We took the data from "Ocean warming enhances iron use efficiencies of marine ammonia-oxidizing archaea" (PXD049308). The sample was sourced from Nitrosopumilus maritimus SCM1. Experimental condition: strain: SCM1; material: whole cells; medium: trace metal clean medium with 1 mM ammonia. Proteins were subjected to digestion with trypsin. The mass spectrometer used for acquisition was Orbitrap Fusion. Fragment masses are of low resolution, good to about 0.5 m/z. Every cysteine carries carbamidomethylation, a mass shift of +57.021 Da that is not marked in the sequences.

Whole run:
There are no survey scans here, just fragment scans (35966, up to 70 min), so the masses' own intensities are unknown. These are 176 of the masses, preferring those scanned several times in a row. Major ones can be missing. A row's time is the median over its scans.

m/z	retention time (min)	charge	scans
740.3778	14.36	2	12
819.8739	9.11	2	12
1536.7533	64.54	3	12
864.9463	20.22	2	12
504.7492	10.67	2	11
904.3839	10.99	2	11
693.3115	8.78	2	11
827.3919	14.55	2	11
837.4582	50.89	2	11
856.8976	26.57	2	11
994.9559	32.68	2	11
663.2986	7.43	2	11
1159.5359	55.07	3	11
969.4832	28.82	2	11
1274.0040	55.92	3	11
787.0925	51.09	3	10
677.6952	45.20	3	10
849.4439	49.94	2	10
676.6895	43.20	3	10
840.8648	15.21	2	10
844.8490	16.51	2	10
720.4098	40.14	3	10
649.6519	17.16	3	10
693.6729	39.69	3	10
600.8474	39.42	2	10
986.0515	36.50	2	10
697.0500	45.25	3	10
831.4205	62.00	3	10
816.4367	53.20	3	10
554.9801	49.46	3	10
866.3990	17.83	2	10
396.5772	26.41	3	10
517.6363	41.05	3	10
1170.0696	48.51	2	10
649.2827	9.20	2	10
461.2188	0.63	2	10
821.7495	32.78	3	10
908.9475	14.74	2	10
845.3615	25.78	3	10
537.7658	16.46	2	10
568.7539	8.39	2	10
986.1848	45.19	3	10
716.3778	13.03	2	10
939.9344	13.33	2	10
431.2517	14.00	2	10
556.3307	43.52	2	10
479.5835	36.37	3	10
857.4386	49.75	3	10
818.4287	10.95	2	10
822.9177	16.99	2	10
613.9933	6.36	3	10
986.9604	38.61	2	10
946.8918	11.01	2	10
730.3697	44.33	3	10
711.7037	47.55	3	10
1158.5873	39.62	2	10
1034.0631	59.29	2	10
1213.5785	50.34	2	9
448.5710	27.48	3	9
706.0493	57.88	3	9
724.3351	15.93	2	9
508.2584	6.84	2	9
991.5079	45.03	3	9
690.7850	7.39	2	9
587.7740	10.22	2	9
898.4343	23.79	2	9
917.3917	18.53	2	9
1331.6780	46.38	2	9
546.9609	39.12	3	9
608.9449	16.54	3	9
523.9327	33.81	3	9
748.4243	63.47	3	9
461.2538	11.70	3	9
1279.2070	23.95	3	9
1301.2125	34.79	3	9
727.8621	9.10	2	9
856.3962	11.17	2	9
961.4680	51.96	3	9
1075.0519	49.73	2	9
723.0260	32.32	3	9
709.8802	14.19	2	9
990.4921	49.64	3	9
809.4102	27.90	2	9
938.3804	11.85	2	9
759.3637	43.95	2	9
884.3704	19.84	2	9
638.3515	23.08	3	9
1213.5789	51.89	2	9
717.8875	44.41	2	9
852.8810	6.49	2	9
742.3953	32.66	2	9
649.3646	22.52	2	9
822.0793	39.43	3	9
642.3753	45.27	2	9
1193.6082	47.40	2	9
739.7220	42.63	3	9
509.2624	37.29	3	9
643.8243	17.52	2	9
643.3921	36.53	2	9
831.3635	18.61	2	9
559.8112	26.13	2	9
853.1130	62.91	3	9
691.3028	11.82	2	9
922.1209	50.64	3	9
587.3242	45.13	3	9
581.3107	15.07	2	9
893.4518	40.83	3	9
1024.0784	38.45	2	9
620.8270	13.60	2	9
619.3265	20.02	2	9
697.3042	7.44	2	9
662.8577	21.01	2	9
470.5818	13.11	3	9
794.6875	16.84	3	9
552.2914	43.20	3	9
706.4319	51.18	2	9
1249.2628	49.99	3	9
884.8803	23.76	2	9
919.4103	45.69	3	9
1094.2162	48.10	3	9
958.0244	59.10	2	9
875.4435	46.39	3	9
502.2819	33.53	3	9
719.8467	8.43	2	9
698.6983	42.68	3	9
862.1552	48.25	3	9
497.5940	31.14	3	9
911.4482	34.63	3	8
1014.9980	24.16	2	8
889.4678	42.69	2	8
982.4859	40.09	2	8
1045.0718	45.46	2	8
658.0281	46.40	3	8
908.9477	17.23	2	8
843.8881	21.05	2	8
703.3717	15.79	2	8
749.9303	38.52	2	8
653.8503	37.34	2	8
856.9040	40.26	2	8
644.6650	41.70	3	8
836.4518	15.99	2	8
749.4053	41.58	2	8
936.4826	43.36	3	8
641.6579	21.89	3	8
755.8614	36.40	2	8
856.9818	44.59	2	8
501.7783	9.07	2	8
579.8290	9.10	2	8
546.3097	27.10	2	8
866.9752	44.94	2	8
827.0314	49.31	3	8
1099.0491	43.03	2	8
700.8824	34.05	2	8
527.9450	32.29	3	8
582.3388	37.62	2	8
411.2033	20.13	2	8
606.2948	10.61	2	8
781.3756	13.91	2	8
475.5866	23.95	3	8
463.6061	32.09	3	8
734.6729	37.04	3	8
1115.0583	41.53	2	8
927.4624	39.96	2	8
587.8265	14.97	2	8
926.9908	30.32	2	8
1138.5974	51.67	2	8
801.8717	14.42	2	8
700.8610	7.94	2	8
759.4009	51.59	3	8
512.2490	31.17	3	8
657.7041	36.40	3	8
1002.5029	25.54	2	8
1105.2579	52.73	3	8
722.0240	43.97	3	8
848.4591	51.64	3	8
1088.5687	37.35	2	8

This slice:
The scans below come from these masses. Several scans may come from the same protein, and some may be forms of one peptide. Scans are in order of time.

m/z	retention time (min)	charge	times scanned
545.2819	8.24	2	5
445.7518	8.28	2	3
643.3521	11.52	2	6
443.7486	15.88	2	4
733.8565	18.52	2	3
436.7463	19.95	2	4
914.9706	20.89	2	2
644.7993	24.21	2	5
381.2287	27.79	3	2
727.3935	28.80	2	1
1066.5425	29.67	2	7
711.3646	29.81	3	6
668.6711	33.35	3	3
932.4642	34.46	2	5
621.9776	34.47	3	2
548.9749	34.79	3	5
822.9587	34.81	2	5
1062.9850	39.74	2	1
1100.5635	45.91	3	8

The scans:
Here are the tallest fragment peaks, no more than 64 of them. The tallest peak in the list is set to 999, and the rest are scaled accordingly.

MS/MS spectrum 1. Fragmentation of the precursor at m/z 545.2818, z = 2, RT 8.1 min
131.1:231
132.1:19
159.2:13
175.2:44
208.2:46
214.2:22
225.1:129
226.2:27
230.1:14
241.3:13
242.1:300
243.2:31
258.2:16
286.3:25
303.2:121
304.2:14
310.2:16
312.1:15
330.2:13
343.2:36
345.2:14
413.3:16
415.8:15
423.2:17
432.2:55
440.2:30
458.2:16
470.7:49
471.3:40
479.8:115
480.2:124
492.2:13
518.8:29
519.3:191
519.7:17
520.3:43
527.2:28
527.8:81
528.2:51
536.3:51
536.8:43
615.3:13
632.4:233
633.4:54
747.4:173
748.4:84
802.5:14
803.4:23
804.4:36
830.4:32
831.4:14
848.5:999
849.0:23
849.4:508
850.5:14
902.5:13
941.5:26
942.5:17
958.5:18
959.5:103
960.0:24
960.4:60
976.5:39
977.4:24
Putative IDs: {"LQTDLSEQR": "99%"}
Peak annotations: {"y7": 848.5, "b2": 242.1, "y5": 632.4, "y4": 519.3, "y6": 747.4, "b2-17": 225.1, "y2": 303.2, "y8-18^2": 479.8, "y8-17": 959.5, "y6 M+1": 748.4, "y3": 432.2, "y5 M+1": 633.4, "prec-18^2": 536.3, "y1": 175.2, "y8": 976.5, "b3": 343.2, "y7-18": 830.4, "b4-18": 440.2, "y2-17": 286.3, "y8 M+1": 977.4, "a2": 214.2, "b4": 458.2}

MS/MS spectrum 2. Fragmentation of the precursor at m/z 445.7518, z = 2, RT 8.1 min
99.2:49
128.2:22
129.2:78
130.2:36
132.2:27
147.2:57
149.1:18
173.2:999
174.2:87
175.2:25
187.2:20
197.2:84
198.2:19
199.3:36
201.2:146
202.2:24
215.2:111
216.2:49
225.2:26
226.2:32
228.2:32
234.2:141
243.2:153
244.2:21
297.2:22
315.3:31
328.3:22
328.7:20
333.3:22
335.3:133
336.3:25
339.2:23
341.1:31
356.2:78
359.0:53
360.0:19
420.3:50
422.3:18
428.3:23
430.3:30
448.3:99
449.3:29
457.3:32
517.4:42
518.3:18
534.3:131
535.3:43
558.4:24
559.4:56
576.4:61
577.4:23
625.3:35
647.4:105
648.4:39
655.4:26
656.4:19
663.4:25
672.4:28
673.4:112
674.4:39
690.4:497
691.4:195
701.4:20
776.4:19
Putative IDs: {"SLNQLTSK": "99%"}
Peak annotations: {"a2": 173.2, "y6": 690.4, "y6 M+1": 691.4, "b2": 201.2, "y2": 234.2, "y3": 335.3, "y6-17": 673.4, "y4": 448.3, "y1-18": 129.2, "y5": 576.4, "y1": 147.2, "y5-17": 559.4, "y6-17 M+1": 674.4, "b3": 315.3, "y4-18": 430.3, "y4 M+1": 449.3, "y6-18": 672.4, "y5-18": 558.4, "y5 M+1": 577.4, "b3-18": 297.2}

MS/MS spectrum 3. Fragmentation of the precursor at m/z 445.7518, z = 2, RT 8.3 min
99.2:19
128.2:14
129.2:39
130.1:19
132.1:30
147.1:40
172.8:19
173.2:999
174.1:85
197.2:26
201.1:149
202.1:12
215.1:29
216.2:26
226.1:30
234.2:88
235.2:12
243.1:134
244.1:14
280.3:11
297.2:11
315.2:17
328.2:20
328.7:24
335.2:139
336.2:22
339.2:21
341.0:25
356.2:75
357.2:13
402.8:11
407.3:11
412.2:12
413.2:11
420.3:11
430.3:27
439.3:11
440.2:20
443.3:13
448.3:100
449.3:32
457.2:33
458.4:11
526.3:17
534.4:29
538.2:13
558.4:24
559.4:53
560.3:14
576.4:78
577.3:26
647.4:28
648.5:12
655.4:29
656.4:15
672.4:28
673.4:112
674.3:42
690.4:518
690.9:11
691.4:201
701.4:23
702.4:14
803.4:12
Same precursor as scan 2 and at about the same time. Shared peaks include that scan's b2, y1, y2, y3, y4, y5 and y6.
Putative IDs: {"SLNQLTSK": "99%"}
Peak annotations: {"a2": 173.2, "y6": 690.4, "b2": 201.1, "y3": 335.2, "y6-17": 673.4, "y4": 448.3, "y2": 234.2, "y5": 576.4, "y5-17": 559.4, "y6-17 M+1": 674.3, "y1": 147.1, "y1-18": 129.2, "y4 M+1": 449.3, "y6-18": 672.4, "y4-18": 430.3, "y5 M+1": 577.3, "y5-18": 558.4, "y5-17 M+1": 560.3}

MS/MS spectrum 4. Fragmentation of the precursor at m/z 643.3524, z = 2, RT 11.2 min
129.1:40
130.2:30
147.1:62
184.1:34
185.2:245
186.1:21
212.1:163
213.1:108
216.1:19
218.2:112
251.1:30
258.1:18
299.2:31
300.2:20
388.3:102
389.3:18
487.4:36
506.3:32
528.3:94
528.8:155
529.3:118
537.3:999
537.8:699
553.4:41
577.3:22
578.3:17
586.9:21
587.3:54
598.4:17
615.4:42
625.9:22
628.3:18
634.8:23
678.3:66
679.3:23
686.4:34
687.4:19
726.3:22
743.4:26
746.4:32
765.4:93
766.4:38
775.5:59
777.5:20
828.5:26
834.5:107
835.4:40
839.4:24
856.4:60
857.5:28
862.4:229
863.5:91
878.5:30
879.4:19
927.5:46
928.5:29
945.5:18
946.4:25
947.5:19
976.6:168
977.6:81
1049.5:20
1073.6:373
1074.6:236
Putative IDs: {"IVPNSCQVGIAK": "99%"}
Peak annotations: {"y10^2": 537.3, "y10": 1073.6, "a2": 185.2, "y10 M+1": 1074.6, "y8": 862.4, "y9": 976.6, "y2": 218.2, "y4": 388.3, "y10-18^2": 528.3, "y8 M+1": 863.5, "y9 M+1": 977.6, "y1": 147.1, "y7": 775.5, "a9": 927.5, "y6": 615.4, "y1-18": 129.1, "y5": 487.4, "y11^2": 586.9, "y4 M+1": 389.3, "y6-17": 598.4}

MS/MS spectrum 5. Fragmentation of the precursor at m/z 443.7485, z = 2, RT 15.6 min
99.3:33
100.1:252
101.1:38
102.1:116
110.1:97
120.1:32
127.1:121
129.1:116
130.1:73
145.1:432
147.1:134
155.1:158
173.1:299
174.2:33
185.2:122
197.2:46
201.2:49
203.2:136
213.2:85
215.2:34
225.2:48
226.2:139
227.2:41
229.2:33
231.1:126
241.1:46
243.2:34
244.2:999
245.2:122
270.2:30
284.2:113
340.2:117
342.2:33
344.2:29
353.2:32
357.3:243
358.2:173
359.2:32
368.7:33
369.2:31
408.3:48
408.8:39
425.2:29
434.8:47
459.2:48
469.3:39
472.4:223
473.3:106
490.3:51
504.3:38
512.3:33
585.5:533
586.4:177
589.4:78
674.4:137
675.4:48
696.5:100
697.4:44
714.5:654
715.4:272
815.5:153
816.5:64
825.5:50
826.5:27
Putative IDs: {"ATELDLPK": "99%"}
Peak annotations: {"y2": 244.2, "y6": 714.5, "y5": 585.5, "a2": 145.1, "b2": 173.1, "y6 M+1": 715.4, "y3": 357.3, "y4": 472.4, "y5 M+1": 586.4, "b2-18": 155.1, "y7": 815.5, "y2-18": 226.2, "y1": 147.1, "y3-17": 340.2, "y1-18": 129.1, "b3-18": 284.2, "y6-18": 696.5, "y7 M+1": 816.5, "y7^2": 408.3, "prec-18^2": 434.8, "b5-18": 512.3}

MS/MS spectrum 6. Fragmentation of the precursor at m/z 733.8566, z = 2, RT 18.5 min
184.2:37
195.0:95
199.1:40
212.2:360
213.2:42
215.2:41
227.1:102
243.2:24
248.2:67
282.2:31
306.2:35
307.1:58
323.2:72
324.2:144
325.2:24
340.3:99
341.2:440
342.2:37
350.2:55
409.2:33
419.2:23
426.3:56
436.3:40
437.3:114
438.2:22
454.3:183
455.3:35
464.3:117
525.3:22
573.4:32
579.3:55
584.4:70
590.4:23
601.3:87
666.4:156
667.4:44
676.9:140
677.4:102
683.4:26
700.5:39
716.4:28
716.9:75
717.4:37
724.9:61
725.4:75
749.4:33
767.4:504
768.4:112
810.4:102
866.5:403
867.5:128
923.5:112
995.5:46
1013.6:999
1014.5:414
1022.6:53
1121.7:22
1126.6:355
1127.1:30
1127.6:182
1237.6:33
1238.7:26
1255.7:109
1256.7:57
Putative IDs: {"NPEIFVTSDSETK": "99%"}
Peak annotations: {"y9": 1013.6, "y7": 767.4, "b3": 341.2, "y9 M+1": 1014.5, "y8": 866.5, "b2": 212.2, "y10": 1126.6, "b4": 454.3, "y6": 666.4, "b3-17": 324.2, "y12^2": 676.9, "y8 M+1": 867.5, "y4": 464.3, "b4-17": 437.3, "y7 M+1": 768.4, "y11": 1255.7, "b2-17": 195.0, "b5": 601.3, "b3-18": 323.2, "b5-17": 584.4, "y2": 248.2, "prec-18^2": 724.9, "y11 M+1": 1256.7, "a4": 426.3, "y5": 579.3, "y9-18": 995.5, "y6 M+1": 667.4, "b4-18": 436.3, "b6": 700.5, "a2": 184.2, "b4 M+1": 455.3, "y11-18": 1237.6, "y7-18": 749.4, "a5": 573.4, "b6-17": 683.4, "b4-17 M+1": 438.2}

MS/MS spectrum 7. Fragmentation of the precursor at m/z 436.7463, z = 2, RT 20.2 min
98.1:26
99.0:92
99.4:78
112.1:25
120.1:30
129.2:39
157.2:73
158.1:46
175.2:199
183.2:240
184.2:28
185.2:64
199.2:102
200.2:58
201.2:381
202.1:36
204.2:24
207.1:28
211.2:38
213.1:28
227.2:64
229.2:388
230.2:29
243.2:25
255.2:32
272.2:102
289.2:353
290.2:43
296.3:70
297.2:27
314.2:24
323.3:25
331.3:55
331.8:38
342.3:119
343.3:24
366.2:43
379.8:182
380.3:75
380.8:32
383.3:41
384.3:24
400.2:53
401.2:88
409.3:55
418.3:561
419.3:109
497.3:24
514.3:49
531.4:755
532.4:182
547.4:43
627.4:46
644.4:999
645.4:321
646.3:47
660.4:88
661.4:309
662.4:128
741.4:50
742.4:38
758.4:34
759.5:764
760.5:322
Putative IDs: {"LDLLENR": "99%"}
Peak annotations: {"y5": 644.4, "y6": 759.5, "y4": 531.4, "y3": 418.3, "b2": 229.2, "a2": 201.2, "y2": 289.2, "y6 M+1": 760.5, "y5 M+1": 645.4, "y1": 175.2, "y4 M+1": 532.4, "b3": 342.3, "y3 M+1": 419.3, "y2-17": 272.2, "y3-17": 401.2, "y6^2": 380.3, "y1-18": 157.2, "y3-18": 400.2, "y6-18": 741.4, "y4-17": 514.3, "y5-17": 627.4, "b2-18": 211.2}

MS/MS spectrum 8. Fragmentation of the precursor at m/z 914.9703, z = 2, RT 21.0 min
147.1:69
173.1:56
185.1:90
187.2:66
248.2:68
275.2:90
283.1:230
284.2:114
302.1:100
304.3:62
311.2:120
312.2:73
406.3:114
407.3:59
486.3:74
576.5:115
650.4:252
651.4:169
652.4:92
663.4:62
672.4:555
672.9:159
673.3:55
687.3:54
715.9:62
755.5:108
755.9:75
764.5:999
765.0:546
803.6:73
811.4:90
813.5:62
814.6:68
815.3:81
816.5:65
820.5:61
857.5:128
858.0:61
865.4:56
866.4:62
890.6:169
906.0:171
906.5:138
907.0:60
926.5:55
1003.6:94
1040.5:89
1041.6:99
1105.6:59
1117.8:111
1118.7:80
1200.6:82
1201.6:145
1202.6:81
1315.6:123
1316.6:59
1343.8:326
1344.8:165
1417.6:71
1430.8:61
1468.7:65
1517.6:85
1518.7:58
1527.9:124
Putative IDs: {"DGEPSPENLSNISTLKK": "99%"}
Peak annotations: {"y14^2": 764.5, "y12^2": 672.4, "y12": 1343.8, "prec-18^2": 906.0, "y8": 890.6, "y12 M+1": 1344.8, "y16^2": 857.5, "y14": 1527.9, "y5": 576.5, "y10": 1117.8, "y14-18^2": 755.5, "b3": 302.1, "y9": 1003.6, "y2": 275.2, "y10 M+1": 1118.7, "b5": 486.3, "y7": 803.6, "y1": 147.1, "y13^2": 715.9, "y13": 1430.8, "b2": 173.1}

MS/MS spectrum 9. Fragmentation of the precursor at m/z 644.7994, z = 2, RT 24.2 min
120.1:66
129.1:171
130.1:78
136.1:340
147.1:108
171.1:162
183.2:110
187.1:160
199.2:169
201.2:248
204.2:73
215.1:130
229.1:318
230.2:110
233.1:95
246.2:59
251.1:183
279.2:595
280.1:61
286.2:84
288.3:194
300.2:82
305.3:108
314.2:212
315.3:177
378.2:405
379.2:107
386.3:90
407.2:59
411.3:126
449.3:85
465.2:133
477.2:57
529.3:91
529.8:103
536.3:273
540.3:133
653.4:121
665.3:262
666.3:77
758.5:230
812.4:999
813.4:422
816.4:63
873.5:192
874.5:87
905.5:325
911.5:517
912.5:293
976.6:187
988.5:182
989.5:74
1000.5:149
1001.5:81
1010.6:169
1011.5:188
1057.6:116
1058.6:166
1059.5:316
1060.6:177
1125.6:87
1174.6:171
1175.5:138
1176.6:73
Putative IDs: {"YDVVFEACTGK": "99%"}
Peak annotations: {"y7": 812.4, "b2": 279.2, "y8": 911.5, "y7 M+1": 813.4, "b3": 378.2, "y8 M+1": 912.5, "y5": 536.3, "y6": 665.3, "y3-17": 288.3, "a2": 251.1, "y1-18": 129.1, "y9": 1010.6, "y2-17": 187.1, "y4": 465.2, "y3": 305.3, "y1": 147.1, "b3 M+1": 379.2, "y10": 1125.6, "a4": 449.3, "y6 M+1": 666.3, "y2": 204.2, "imm F": 120.1, "b4": 477.2}

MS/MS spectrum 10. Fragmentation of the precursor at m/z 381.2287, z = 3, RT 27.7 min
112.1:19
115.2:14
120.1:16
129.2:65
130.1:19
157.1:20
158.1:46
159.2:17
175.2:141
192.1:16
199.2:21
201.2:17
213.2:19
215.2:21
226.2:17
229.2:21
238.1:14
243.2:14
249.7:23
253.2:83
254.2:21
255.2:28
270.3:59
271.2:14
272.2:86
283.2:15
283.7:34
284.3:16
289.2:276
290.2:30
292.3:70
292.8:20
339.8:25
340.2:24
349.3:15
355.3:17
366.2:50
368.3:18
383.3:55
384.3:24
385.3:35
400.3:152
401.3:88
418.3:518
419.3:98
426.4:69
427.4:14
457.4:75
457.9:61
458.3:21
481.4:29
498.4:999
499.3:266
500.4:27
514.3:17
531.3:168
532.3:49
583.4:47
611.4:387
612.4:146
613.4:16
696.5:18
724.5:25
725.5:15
Relative to scan 7, the neutral mass is about 269.19 Da heavier. Shared peaks include scan 7's y1, y2, y3 and y4. Shifted by that mass: that scan's b2 to 498.4 (b4 here), b3 to 611.4 (b5 here).
Putative IDs: {"LRLDLLENR": "99%"}
Peak annotations: {"b4": 498.4, "y3": 418.3, "b5": 611.4, "y2": 289.2, "b4 M+1": 499.3, "y4": 531.3, "y3-18": 400.3, "b5 M+1": 612.4, "y1": 175.2, "y3 M+1": 419.3, "y2-17": 272.2, "b2-17": 253.2, "b2": 270.3, "b3": 383.3, "y4 M+1": 532.3, "b4-17": 481.4, "b6": 724.5, "b4^2": 249.7, "y1-18": 157.1, "b6 M+1": 725.5}

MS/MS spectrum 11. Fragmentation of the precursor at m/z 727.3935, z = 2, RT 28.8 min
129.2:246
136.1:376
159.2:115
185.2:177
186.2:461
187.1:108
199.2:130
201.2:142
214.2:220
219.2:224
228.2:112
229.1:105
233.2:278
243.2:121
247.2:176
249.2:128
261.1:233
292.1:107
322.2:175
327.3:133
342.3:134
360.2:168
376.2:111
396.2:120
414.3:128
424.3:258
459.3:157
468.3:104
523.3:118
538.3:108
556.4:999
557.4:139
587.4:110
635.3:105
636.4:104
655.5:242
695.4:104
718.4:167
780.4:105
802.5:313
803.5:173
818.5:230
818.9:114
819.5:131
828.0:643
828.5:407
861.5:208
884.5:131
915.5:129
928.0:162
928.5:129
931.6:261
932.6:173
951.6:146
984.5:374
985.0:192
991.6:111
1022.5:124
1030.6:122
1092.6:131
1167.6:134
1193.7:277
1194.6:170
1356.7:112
Putative IDs: {"YLM(+15.99)VLYVPPNTK": "99%"}
Peak annotations: {"y5": 556.4, "y8": 931.6, "b3": 424.3, "y1-18": 129.2, "y6": 655.5, "y7": 818.5, "y8 M+1": 932.6, "prec-18^2": 718.4, "y4": 459.3, "y5 M+1": 557.4, "b9": 1092.6, "a2": 249.2, "y9": 1030.6, "a3": 396.2, "b4": 523.3, "y5-18": 538.3, "b5": 636.4}

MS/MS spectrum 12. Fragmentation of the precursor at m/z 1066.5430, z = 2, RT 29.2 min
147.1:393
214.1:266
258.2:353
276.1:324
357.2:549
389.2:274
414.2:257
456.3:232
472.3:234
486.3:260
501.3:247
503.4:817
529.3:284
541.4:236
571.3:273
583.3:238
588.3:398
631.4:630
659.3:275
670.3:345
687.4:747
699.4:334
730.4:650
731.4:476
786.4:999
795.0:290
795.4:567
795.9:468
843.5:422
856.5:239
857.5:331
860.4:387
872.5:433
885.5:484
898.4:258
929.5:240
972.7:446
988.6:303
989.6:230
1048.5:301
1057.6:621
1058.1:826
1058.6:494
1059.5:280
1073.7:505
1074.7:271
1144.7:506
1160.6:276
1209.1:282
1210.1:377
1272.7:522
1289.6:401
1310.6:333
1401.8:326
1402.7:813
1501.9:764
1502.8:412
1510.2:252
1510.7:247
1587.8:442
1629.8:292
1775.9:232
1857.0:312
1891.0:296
Putative IDs: {"KLDSTGEEQATEIVQNIEK": "99%"}
Peak annotations: {"y4": 503.4, "b13": 1402.7, "b14": 1501.9, "y6": 730.4, "y5": 631.4, "prec-18^2": 1057.6, "b3": 357.2, "y11": 1272.7, "y10": 1144.7, "y9": 1073.7, "y8": 972.7, "y14": 1587.8, "b16^2": 872.5, "y7": 843.5, "b14 M+1": 1502.8, "b12": 1289.6, "y1": 147.1, "b8": 860.4, "y12": 1401.8, "y2": 276.1, "b17": 1857.0, "b9": 988.6, "y17": 1891.0, "b15": 1629.8, "b11": 1160.6, "y3": 389.2, "y9 M+1": 1074.7, "a2": 214.1, "y4-17": 486.3, "y16": 1775.9, "b9 M+1": 989.6}

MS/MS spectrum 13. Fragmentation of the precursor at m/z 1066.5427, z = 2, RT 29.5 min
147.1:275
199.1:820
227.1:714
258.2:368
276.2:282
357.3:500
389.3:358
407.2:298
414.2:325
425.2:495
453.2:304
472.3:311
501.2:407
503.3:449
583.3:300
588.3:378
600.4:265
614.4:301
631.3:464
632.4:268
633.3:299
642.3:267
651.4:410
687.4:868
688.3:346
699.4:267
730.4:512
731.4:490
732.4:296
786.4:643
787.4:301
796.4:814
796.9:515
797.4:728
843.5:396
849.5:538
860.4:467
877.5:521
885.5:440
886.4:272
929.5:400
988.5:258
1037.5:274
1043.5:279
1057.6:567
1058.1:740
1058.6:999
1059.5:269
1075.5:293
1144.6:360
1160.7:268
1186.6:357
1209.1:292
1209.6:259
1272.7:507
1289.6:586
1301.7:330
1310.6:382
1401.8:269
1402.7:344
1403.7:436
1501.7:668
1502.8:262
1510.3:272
The same precursor as scan 12 and at about the same time. The peaks in common include that scan's y3, y4, y5, y6, y7, y10, y11 and y12.
Putative IDs: {"KLDSTGEEQATEIVQNIEK": "99%"}
Peak annotations: {"b14": 1501.7, "b12": 1289.6, "prec-18^2": 1057.6, "y6": 730.4, "y11": 1272.7, "b3": 357.3, "b8": 860.4, "y5": 631.3, "y4": 503.3, "y7": 843.5, "y10": 1144.6, "y3": 389.3, "b13": 1402.7, "y2": 276.2, "y1": 147.1, "y12": 1401.8, "b10": 1059.5, "b11": 1160.7, "b14 M+1": 1502.8, "b9": 988.5}

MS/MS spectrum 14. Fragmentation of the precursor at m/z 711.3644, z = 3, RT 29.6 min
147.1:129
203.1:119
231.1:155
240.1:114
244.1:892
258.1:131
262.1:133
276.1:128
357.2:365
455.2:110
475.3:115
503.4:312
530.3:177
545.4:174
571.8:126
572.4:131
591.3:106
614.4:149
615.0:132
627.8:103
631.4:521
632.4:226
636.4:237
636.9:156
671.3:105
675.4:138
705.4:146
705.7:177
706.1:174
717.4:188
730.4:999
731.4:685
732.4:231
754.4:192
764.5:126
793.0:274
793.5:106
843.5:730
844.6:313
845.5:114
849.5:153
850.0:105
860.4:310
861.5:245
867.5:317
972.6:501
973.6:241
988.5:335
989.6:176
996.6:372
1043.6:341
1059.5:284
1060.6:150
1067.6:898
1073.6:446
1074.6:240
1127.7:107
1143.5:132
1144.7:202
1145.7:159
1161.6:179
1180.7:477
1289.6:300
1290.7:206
Same neutral mass as scan 12, in a different charge state and at about the same time. Recurring here: that scan's y2, y4, y5, y6, y7, y8, y9 and y10.
Putative IDs: {"KLDSTGEEQATEIVQNIEK": "99%"}
Peak annotations: {"y6": 730.4, "y7": 843.5, "y5": 631.4, "y8": 972.6, "y9": 1073.6, "b3": 357.2, "b9": 988.5, "y7 M+1": 844.6, "y4": 503.4, "b8": 860.4, "b12": 1289.6, "b10": 1059.5, "y8 M+1": 973.6, "y9 M+1": 1074.6, "y5 M+1": 632.4, "b12 M+1": 1290.7, "y10": 1144.7, "b10^2": 530.3, "prec-18^3": 705.7, "b9 M+1": 989.6, "b5": 545.4, "y10 M+1": 1145.7, "b10 M+1": 1060.6, "b11-17": 1143.5, "y2-18": 258.1, "y1": 147.1, "y2": 276.1, "b11-18^2": 571.8, "y10-17": 1127.7}

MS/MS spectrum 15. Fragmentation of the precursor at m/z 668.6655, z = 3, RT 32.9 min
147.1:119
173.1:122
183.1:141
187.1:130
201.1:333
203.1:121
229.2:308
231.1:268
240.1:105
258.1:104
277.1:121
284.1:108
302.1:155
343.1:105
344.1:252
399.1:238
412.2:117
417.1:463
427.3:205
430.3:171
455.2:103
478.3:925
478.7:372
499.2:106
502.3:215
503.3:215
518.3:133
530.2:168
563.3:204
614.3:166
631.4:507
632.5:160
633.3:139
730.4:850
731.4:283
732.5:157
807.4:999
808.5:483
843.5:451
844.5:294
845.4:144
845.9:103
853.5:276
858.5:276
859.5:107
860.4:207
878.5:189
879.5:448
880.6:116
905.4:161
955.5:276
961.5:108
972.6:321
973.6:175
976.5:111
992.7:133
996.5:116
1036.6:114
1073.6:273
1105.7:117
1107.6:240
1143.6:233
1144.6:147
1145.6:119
Against scan 13, this peptide measures about 128.10 Da lighter. Shared peaks include scan 13's y1, y4, y5, y6 and y7. Shifted by that mass: that scan's b3 to 229.2 (b2 here), b9 to 860.4 (b8 here).
Putative IDs: {"LDSTGEEQATEIVQNIEK": "99%"}
Peak annotations: {"y6": 730.4, "y5": 631.4, "b4": 417.1, "y7": 843.5, "y16-18^2": 879.5, "a2": 201.1, "y8": 972.6, "b2": 229.2, "y7 M+1": 844.5, "y6 M+1": 731.4, "y8-17": 955.5, "y9": 1073.6, "y4": 503.3, "b8": 860.4, "y8 M+1": 973.6, "y5-17": 614.3, "y5 M+1": 632.5, "y1": 147.1, "y2-18": 258.1}

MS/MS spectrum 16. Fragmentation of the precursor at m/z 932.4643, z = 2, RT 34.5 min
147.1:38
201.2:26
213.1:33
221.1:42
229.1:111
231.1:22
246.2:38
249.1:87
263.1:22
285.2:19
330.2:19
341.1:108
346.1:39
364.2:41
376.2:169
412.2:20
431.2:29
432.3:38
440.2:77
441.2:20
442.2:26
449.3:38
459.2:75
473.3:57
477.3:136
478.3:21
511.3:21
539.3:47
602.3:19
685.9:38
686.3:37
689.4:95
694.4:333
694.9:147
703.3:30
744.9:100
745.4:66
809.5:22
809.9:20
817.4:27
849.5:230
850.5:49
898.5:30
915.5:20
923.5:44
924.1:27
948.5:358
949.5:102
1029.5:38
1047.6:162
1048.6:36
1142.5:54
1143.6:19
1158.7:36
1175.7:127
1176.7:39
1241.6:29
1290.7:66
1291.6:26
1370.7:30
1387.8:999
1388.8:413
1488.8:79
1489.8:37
Putative IDs: {"LDFTPDQVVCSENLVK": "99%"}
Peak annotations: {"y12": 1387.8, "y12 M+1": 1388.8, "y8": 948.5, "y12^2": 694.4, "y7": 849.5, "b3": 376.2, "y9": 1047.6, "b4": 477.3, "y10": 1175.7, "b2": 229.1, "y8 M+1": 949.5, "y13^2": 744.9, "b6 or y6": 689.4, "b4-18": 459.2, "y11": 1290.7, "y4": 473.3, "y7 M+1": 850.5, "prec-18^2": 923.5, "y10 M+1": 1176.7, "a4": 449.3, "y1": 147.1, "y9-18": 1029.5, "y2": 246.2, "y9 M+1": 1048.6, "y12-17": 1370.7, "b8-18": 898.5, "b7": 817.4, "y11 M+1": 1291.6, "a2": 201.2, "y14-18^2": 809.5, "b4 M+1": 478.3, "y5": 602.3}

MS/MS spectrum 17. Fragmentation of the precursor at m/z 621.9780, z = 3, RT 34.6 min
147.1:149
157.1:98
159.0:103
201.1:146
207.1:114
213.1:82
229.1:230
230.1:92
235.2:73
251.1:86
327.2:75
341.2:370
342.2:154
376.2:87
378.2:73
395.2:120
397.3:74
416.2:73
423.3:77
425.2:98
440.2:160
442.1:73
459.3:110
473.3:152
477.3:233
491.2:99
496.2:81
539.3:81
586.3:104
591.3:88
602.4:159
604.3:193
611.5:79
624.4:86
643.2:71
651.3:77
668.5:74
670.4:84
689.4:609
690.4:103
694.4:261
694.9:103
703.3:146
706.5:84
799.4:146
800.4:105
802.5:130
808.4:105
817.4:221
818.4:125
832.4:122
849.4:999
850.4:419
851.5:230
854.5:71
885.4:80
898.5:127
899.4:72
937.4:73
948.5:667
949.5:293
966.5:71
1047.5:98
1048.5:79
Same neutral mass as scan 16, at another charge and at about the same time. Shared peaks include that scan's b7, y1, y4, y5, y7, y8, y9 and y12^2.
Putative IDs: {"LDFTPDQVVCSENLVK": "99%"}
Peak annotations: {"y7": 849.4, "y8": 948.5, "y6": 689.4, "y7 M+1": 850.4, "y3-18": 341.2, "y8 M+1": 949.5, "y12^2": 694.4, "b4": 477.3, "b2": 229.1, "b7": 817.4, "y5": 602.4, "y4": 473.3, "y1": 147.1, "b7-18": 799.4, "a2": 201.1, "b8-18": 898.5, "y7-17": 832.4, "y6 M+1": 690.4, "y7^2": 425.2, "y9": 1047.5, "b3": 376.2, "y9 M+1": 1048.5}

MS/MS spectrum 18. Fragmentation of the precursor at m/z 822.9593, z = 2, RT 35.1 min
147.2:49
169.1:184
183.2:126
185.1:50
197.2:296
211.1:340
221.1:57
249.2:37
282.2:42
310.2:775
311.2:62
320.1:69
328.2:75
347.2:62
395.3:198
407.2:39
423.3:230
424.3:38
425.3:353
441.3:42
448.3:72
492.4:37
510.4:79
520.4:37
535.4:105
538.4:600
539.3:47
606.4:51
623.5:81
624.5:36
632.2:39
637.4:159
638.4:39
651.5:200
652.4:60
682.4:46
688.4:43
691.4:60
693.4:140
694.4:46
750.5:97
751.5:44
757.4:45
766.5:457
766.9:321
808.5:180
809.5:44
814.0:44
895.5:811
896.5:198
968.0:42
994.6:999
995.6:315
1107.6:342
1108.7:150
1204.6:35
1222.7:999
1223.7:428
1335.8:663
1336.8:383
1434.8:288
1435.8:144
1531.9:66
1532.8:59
Putative IDs: {"IPVIDIVSDSASTTVK": "99%"}
Peak annotations: {"y10": 994.6, "y12": 1222.7, "y9": 895.5, "b3": 310.2, "y13": 1335.8, "b5": 538.4, "y15^2": 766.5, "y12 M+1": 1223.7, "y13 M+1": 1336.8, "y11": 1107.6, "b2": 211.1, "y10 M+1": 995.6, "y14": 1434.8, "b4": 423.3, "b6": 651.5, "y9 M+1": 896.5, "a4": 395.3, "y8": 808.5, "y11 M+1": 1108.7, "y14 M+1": 1435.8, "y7": 693.4, "a2": 183.2, "y5": 535.4, "b7": 750.5, "a6": 623.5, "a5": 510.4, "y4": 448.3, "y15": 1531.9, "y3": 347.2, "b6 M+1": 652.4, "y15 M+1": 1532.8, "y6": 606.4, "y1": 147.2, "b5 M+1": 539.3, "y7 M+1": 694.4, "y15-18^2": 757.4, "b7 M+1": 751.5, "prec-18^2": 814.0, "a3": 282.2, "b4 M+1": 424.3, "b5-18": 520.4, "y12-18": 1204.6}

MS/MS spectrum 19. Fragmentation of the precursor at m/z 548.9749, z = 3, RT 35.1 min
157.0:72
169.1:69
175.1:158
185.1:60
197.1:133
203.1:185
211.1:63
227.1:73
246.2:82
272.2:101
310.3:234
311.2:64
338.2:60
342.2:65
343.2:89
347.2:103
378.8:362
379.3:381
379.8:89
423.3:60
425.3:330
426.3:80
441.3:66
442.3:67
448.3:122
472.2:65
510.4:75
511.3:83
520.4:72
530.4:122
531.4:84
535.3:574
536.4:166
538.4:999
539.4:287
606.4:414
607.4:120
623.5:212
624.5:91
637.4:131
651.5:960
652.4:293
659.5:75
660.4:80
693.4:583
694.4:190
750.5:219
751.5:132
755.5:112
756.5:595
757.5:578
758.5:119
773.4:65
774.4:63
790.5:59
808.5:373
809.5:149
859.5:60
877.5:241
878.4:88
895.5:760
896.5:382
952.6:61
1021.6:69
Same neutral mass as scan 18, at another charge and at about the same time. Shared peaks include that scan's b7, y3, y4, y5, y6, y7, y8 and y9.
Putative IDs: {"IPVIDIVSDSASTTVK": "99%"}
Peak annotations: {"b5": 538.4, "b6": 651.5, "y9": 895.5, "y7": 693.4, "y5": 535.3, "y6": 606.4, "y9 M+1": 896.5, "y8": 808.5, "b6 M+1": 652.4, "b5 M+1": 539.4, "y9-18": 877.5, "b3": 310.3, "b7": 750.5, "a6": 623.5, "y7 M+1": 694.4, "y5 M+1": 536.4, "y8 M+1": 809.5, "b7 M+1": 751.5, "y4": 448.3, "y6 M+1": 607.4, "y3": 347.2, "y9-18 M+1": 878.4, "b10-18^2": 511.3, "y2": 246.2, "a5": 510.4, "y13-18^2": 659.5, "b10-18": 1021.6, "b2": 211.1, "b9": 952.6, "b4": 423.3, "y8-18": 790.5}

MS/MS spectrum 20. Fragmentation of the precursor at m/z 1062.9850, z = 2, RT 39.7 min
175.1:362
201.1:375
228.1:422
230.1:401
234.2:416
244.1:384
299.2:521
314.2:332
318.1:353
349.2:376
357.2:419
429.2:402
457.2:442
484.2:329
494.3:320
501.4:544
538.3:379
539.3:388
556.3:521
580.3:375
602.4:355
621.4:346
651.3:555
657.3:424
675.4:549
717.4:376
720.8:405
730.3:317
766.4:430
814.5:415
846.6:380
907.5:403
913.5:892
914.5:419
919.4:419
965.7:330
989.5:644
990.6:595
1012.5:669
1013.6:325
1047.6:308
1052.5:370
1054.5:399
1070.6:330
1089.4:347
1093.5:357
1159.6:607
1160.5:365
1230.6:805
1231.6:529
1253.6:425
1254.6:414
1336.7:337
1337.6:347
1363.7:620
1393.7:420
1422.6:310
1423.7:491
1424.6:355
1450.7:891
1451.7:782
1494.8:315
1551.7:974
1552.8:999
Putative IDs: {"GSTATGVTGYAFVFDACADSK": "99%"}
Peak annotations: {"y14 M+1": 1552.8, "y14": 1551.7, "y8": 913.5, "y13": 1450.7, "y11": 1230.6, "y13 M+1": 1451.7, "y9": 1012.5, "y10": 1159.6, "y6": 651.3, "b8": 675.4, "y11 M+1": 1231.6, "b4-18": 299.2, "b7-18": 556.3, "b6-18": 457.2, "y7": 766.4, "b3-18": 228.1, "y12": 1393.7, "y8 M+1": 914.5, "y2": 234.2, "y3": 349.2, "y5": 580.3, "y10 M+1": 1160.5, "y9 M+1": 1013.6}

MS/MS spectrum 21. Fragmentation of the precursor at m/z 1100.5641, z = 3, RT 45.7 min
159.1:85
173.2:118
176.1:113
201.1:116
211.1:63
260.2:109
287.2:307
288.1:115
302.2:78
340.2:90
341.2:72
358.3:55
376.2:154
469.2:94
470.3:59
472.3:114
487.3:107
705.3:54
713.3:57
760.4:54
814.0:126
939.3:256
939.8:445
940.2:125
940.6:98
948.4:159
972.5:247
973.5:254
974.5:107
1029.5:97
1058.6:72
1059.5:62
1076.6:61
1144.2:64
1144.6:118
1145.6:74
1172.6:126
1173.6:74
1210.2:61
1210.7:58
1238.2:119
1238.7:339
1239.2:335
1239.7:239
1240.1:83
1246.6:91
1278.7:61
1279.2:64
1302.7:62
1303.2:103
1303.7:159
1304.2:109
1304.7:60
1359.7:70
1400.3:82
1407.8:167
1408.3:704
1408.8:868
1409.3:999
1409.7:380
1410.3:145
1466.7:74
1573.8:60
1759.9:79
Putative IDs: {"SITGQPLEGMSTNLISVTEAVAKPDSSNPDLK": "60%", "something else": "40%"}
Peak annotations: {"y9": 972.5, "a2": 173.2, "b2": 201.1, "y4": 472.3, "y2": 260.2, "b5": 487.3, "b5-18": 469.2, "b3": 302.2, "y3-17": 358.3, "y7": 760.4}

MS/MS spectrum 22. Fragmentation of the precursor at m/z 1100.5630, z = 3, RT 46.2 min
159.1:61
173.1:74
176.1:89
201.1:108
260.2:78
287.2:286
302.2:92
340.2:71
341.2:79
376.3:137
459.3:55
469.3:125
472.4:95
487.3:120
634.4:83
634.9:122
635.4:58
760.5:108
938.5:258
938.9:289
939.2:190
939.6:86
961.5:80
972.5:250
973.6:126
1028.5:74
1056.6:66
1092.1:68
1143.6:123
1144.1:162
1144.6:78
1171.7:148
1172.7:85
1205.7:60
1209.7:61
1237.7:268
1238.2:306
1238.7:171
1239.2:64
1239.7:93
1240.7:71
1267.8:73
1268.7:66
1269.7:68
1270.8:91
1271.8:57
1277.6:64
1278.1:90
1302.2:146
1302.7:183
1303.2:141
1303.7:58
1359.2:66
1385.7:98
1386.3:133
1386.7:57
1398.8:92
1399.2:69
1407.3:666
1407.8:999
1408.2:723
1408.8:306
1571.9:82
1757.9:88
Putative IDs: {"SITGQPLEGMSTNLISVTEAVAKPDSSNPDLK": "90%"}
Peak annotations: {"y27^2": 1407.3, "y27^3": 938.9, "y24^2": 1237.7, "y9": 972.5, "y11": 1171.7, "y25^2": 1302.2, "y9 M+1": 973.6, "b5-18": 469.3, "y22^2": 1143.6, "b5": 487.3, "b2": 201.1, "y7": 760.5, "y4": 472.4, "b3": 302.2, "y12": 1270.8, "y17": 1757.9, "y11 M+1": 1172.7, "y15": 1571.9, "b4-18": 341.2, "y2": 260.2, "a2": 173.1, "y12 M+1": 1271.8, "a5": 459.3}

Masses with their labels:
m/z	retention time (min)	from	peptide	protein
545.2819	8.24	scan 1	LQTDLSEQR	Uncharacterized protein (A9A3G3)
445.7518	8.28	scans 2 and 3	SLNQLTSK	Uncharacterized protein (A9A3G3)
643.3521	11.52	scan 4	IVPNSCQVGIAK	Uncharacterized protein (A9A3G3)
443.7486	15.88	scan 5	ATELDLPK	Uncharacterized protein (A9A3G3)
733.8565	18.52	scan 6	NPEIFVTSDSETK	Uncharacterized protein (A9A3G3)
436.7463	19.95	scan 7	LDLLENR	Uncharacterized protein (A9A3G3)
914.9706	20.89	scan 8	DGEPSPENLSNISTLKK	Uncharacterized protein (A9A3G3)
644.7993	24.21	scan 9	YDVVFEACTGK	Uncharacterized protein (A9A3G3)
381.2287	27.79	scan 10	LRLDLLENR	Uncharacterized protein (A9A3G3)
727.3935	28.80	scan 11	YLM(+15.99)VLYVPPNTK	Uncharacterized protein (A9A3G3)
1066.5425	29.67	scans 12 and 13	KLDSTGEEQATEIVQNIEK	Uncharacterized protein (A9A3G3)
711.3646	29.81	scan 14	KLDSTGEEQATEIVQNIEK	Uncharacterized protein (A9A3G3)
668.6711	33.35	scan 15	LDSTGEEQATEIVQNIEK	Uncharacterized protein (A9A3G3)
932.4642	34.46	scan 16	LDFTPDQVVCSENLVK	Uncharacterized protein (A9A3G3)
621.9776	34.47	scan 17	LDFTPDQVVCSENLVK	Uncharacterized protein (A9A3G3)
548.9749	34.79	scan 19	IPVIDIVSDSASTTVK	Uncharacterized protein (A9A3G3)
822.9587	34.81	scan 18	IPVIDIVSDSASTTVK	Uncharacterized protein (A9A3G3)
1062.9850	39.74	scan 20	GSTATGVTGYAFVFDACADSK	Uncharacterized protein (A9A3G3)
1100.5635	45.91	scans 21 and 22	SITGQPLEGMSTNLISVTEAVAKPDSSNPDLK	Uncharacterized protein (A9A3G3)

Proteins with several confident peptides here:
- Scans 1, 2, 3, 4, 5, 6, 7, 8, 9, 10, 11, 12, 13, 14, 15, 16, 17, 18, 19, 20 and 22: 16 peptides of Uncharacterized protein (Nmar_0999, A9A3G3). These scans cover residues 5-20, 86-106, 110-122, 188-204, 216-267, 269-279, 284-299, 304-315, 348-356 and 358-393 of its 403 residues. Scan 21 may belong here too.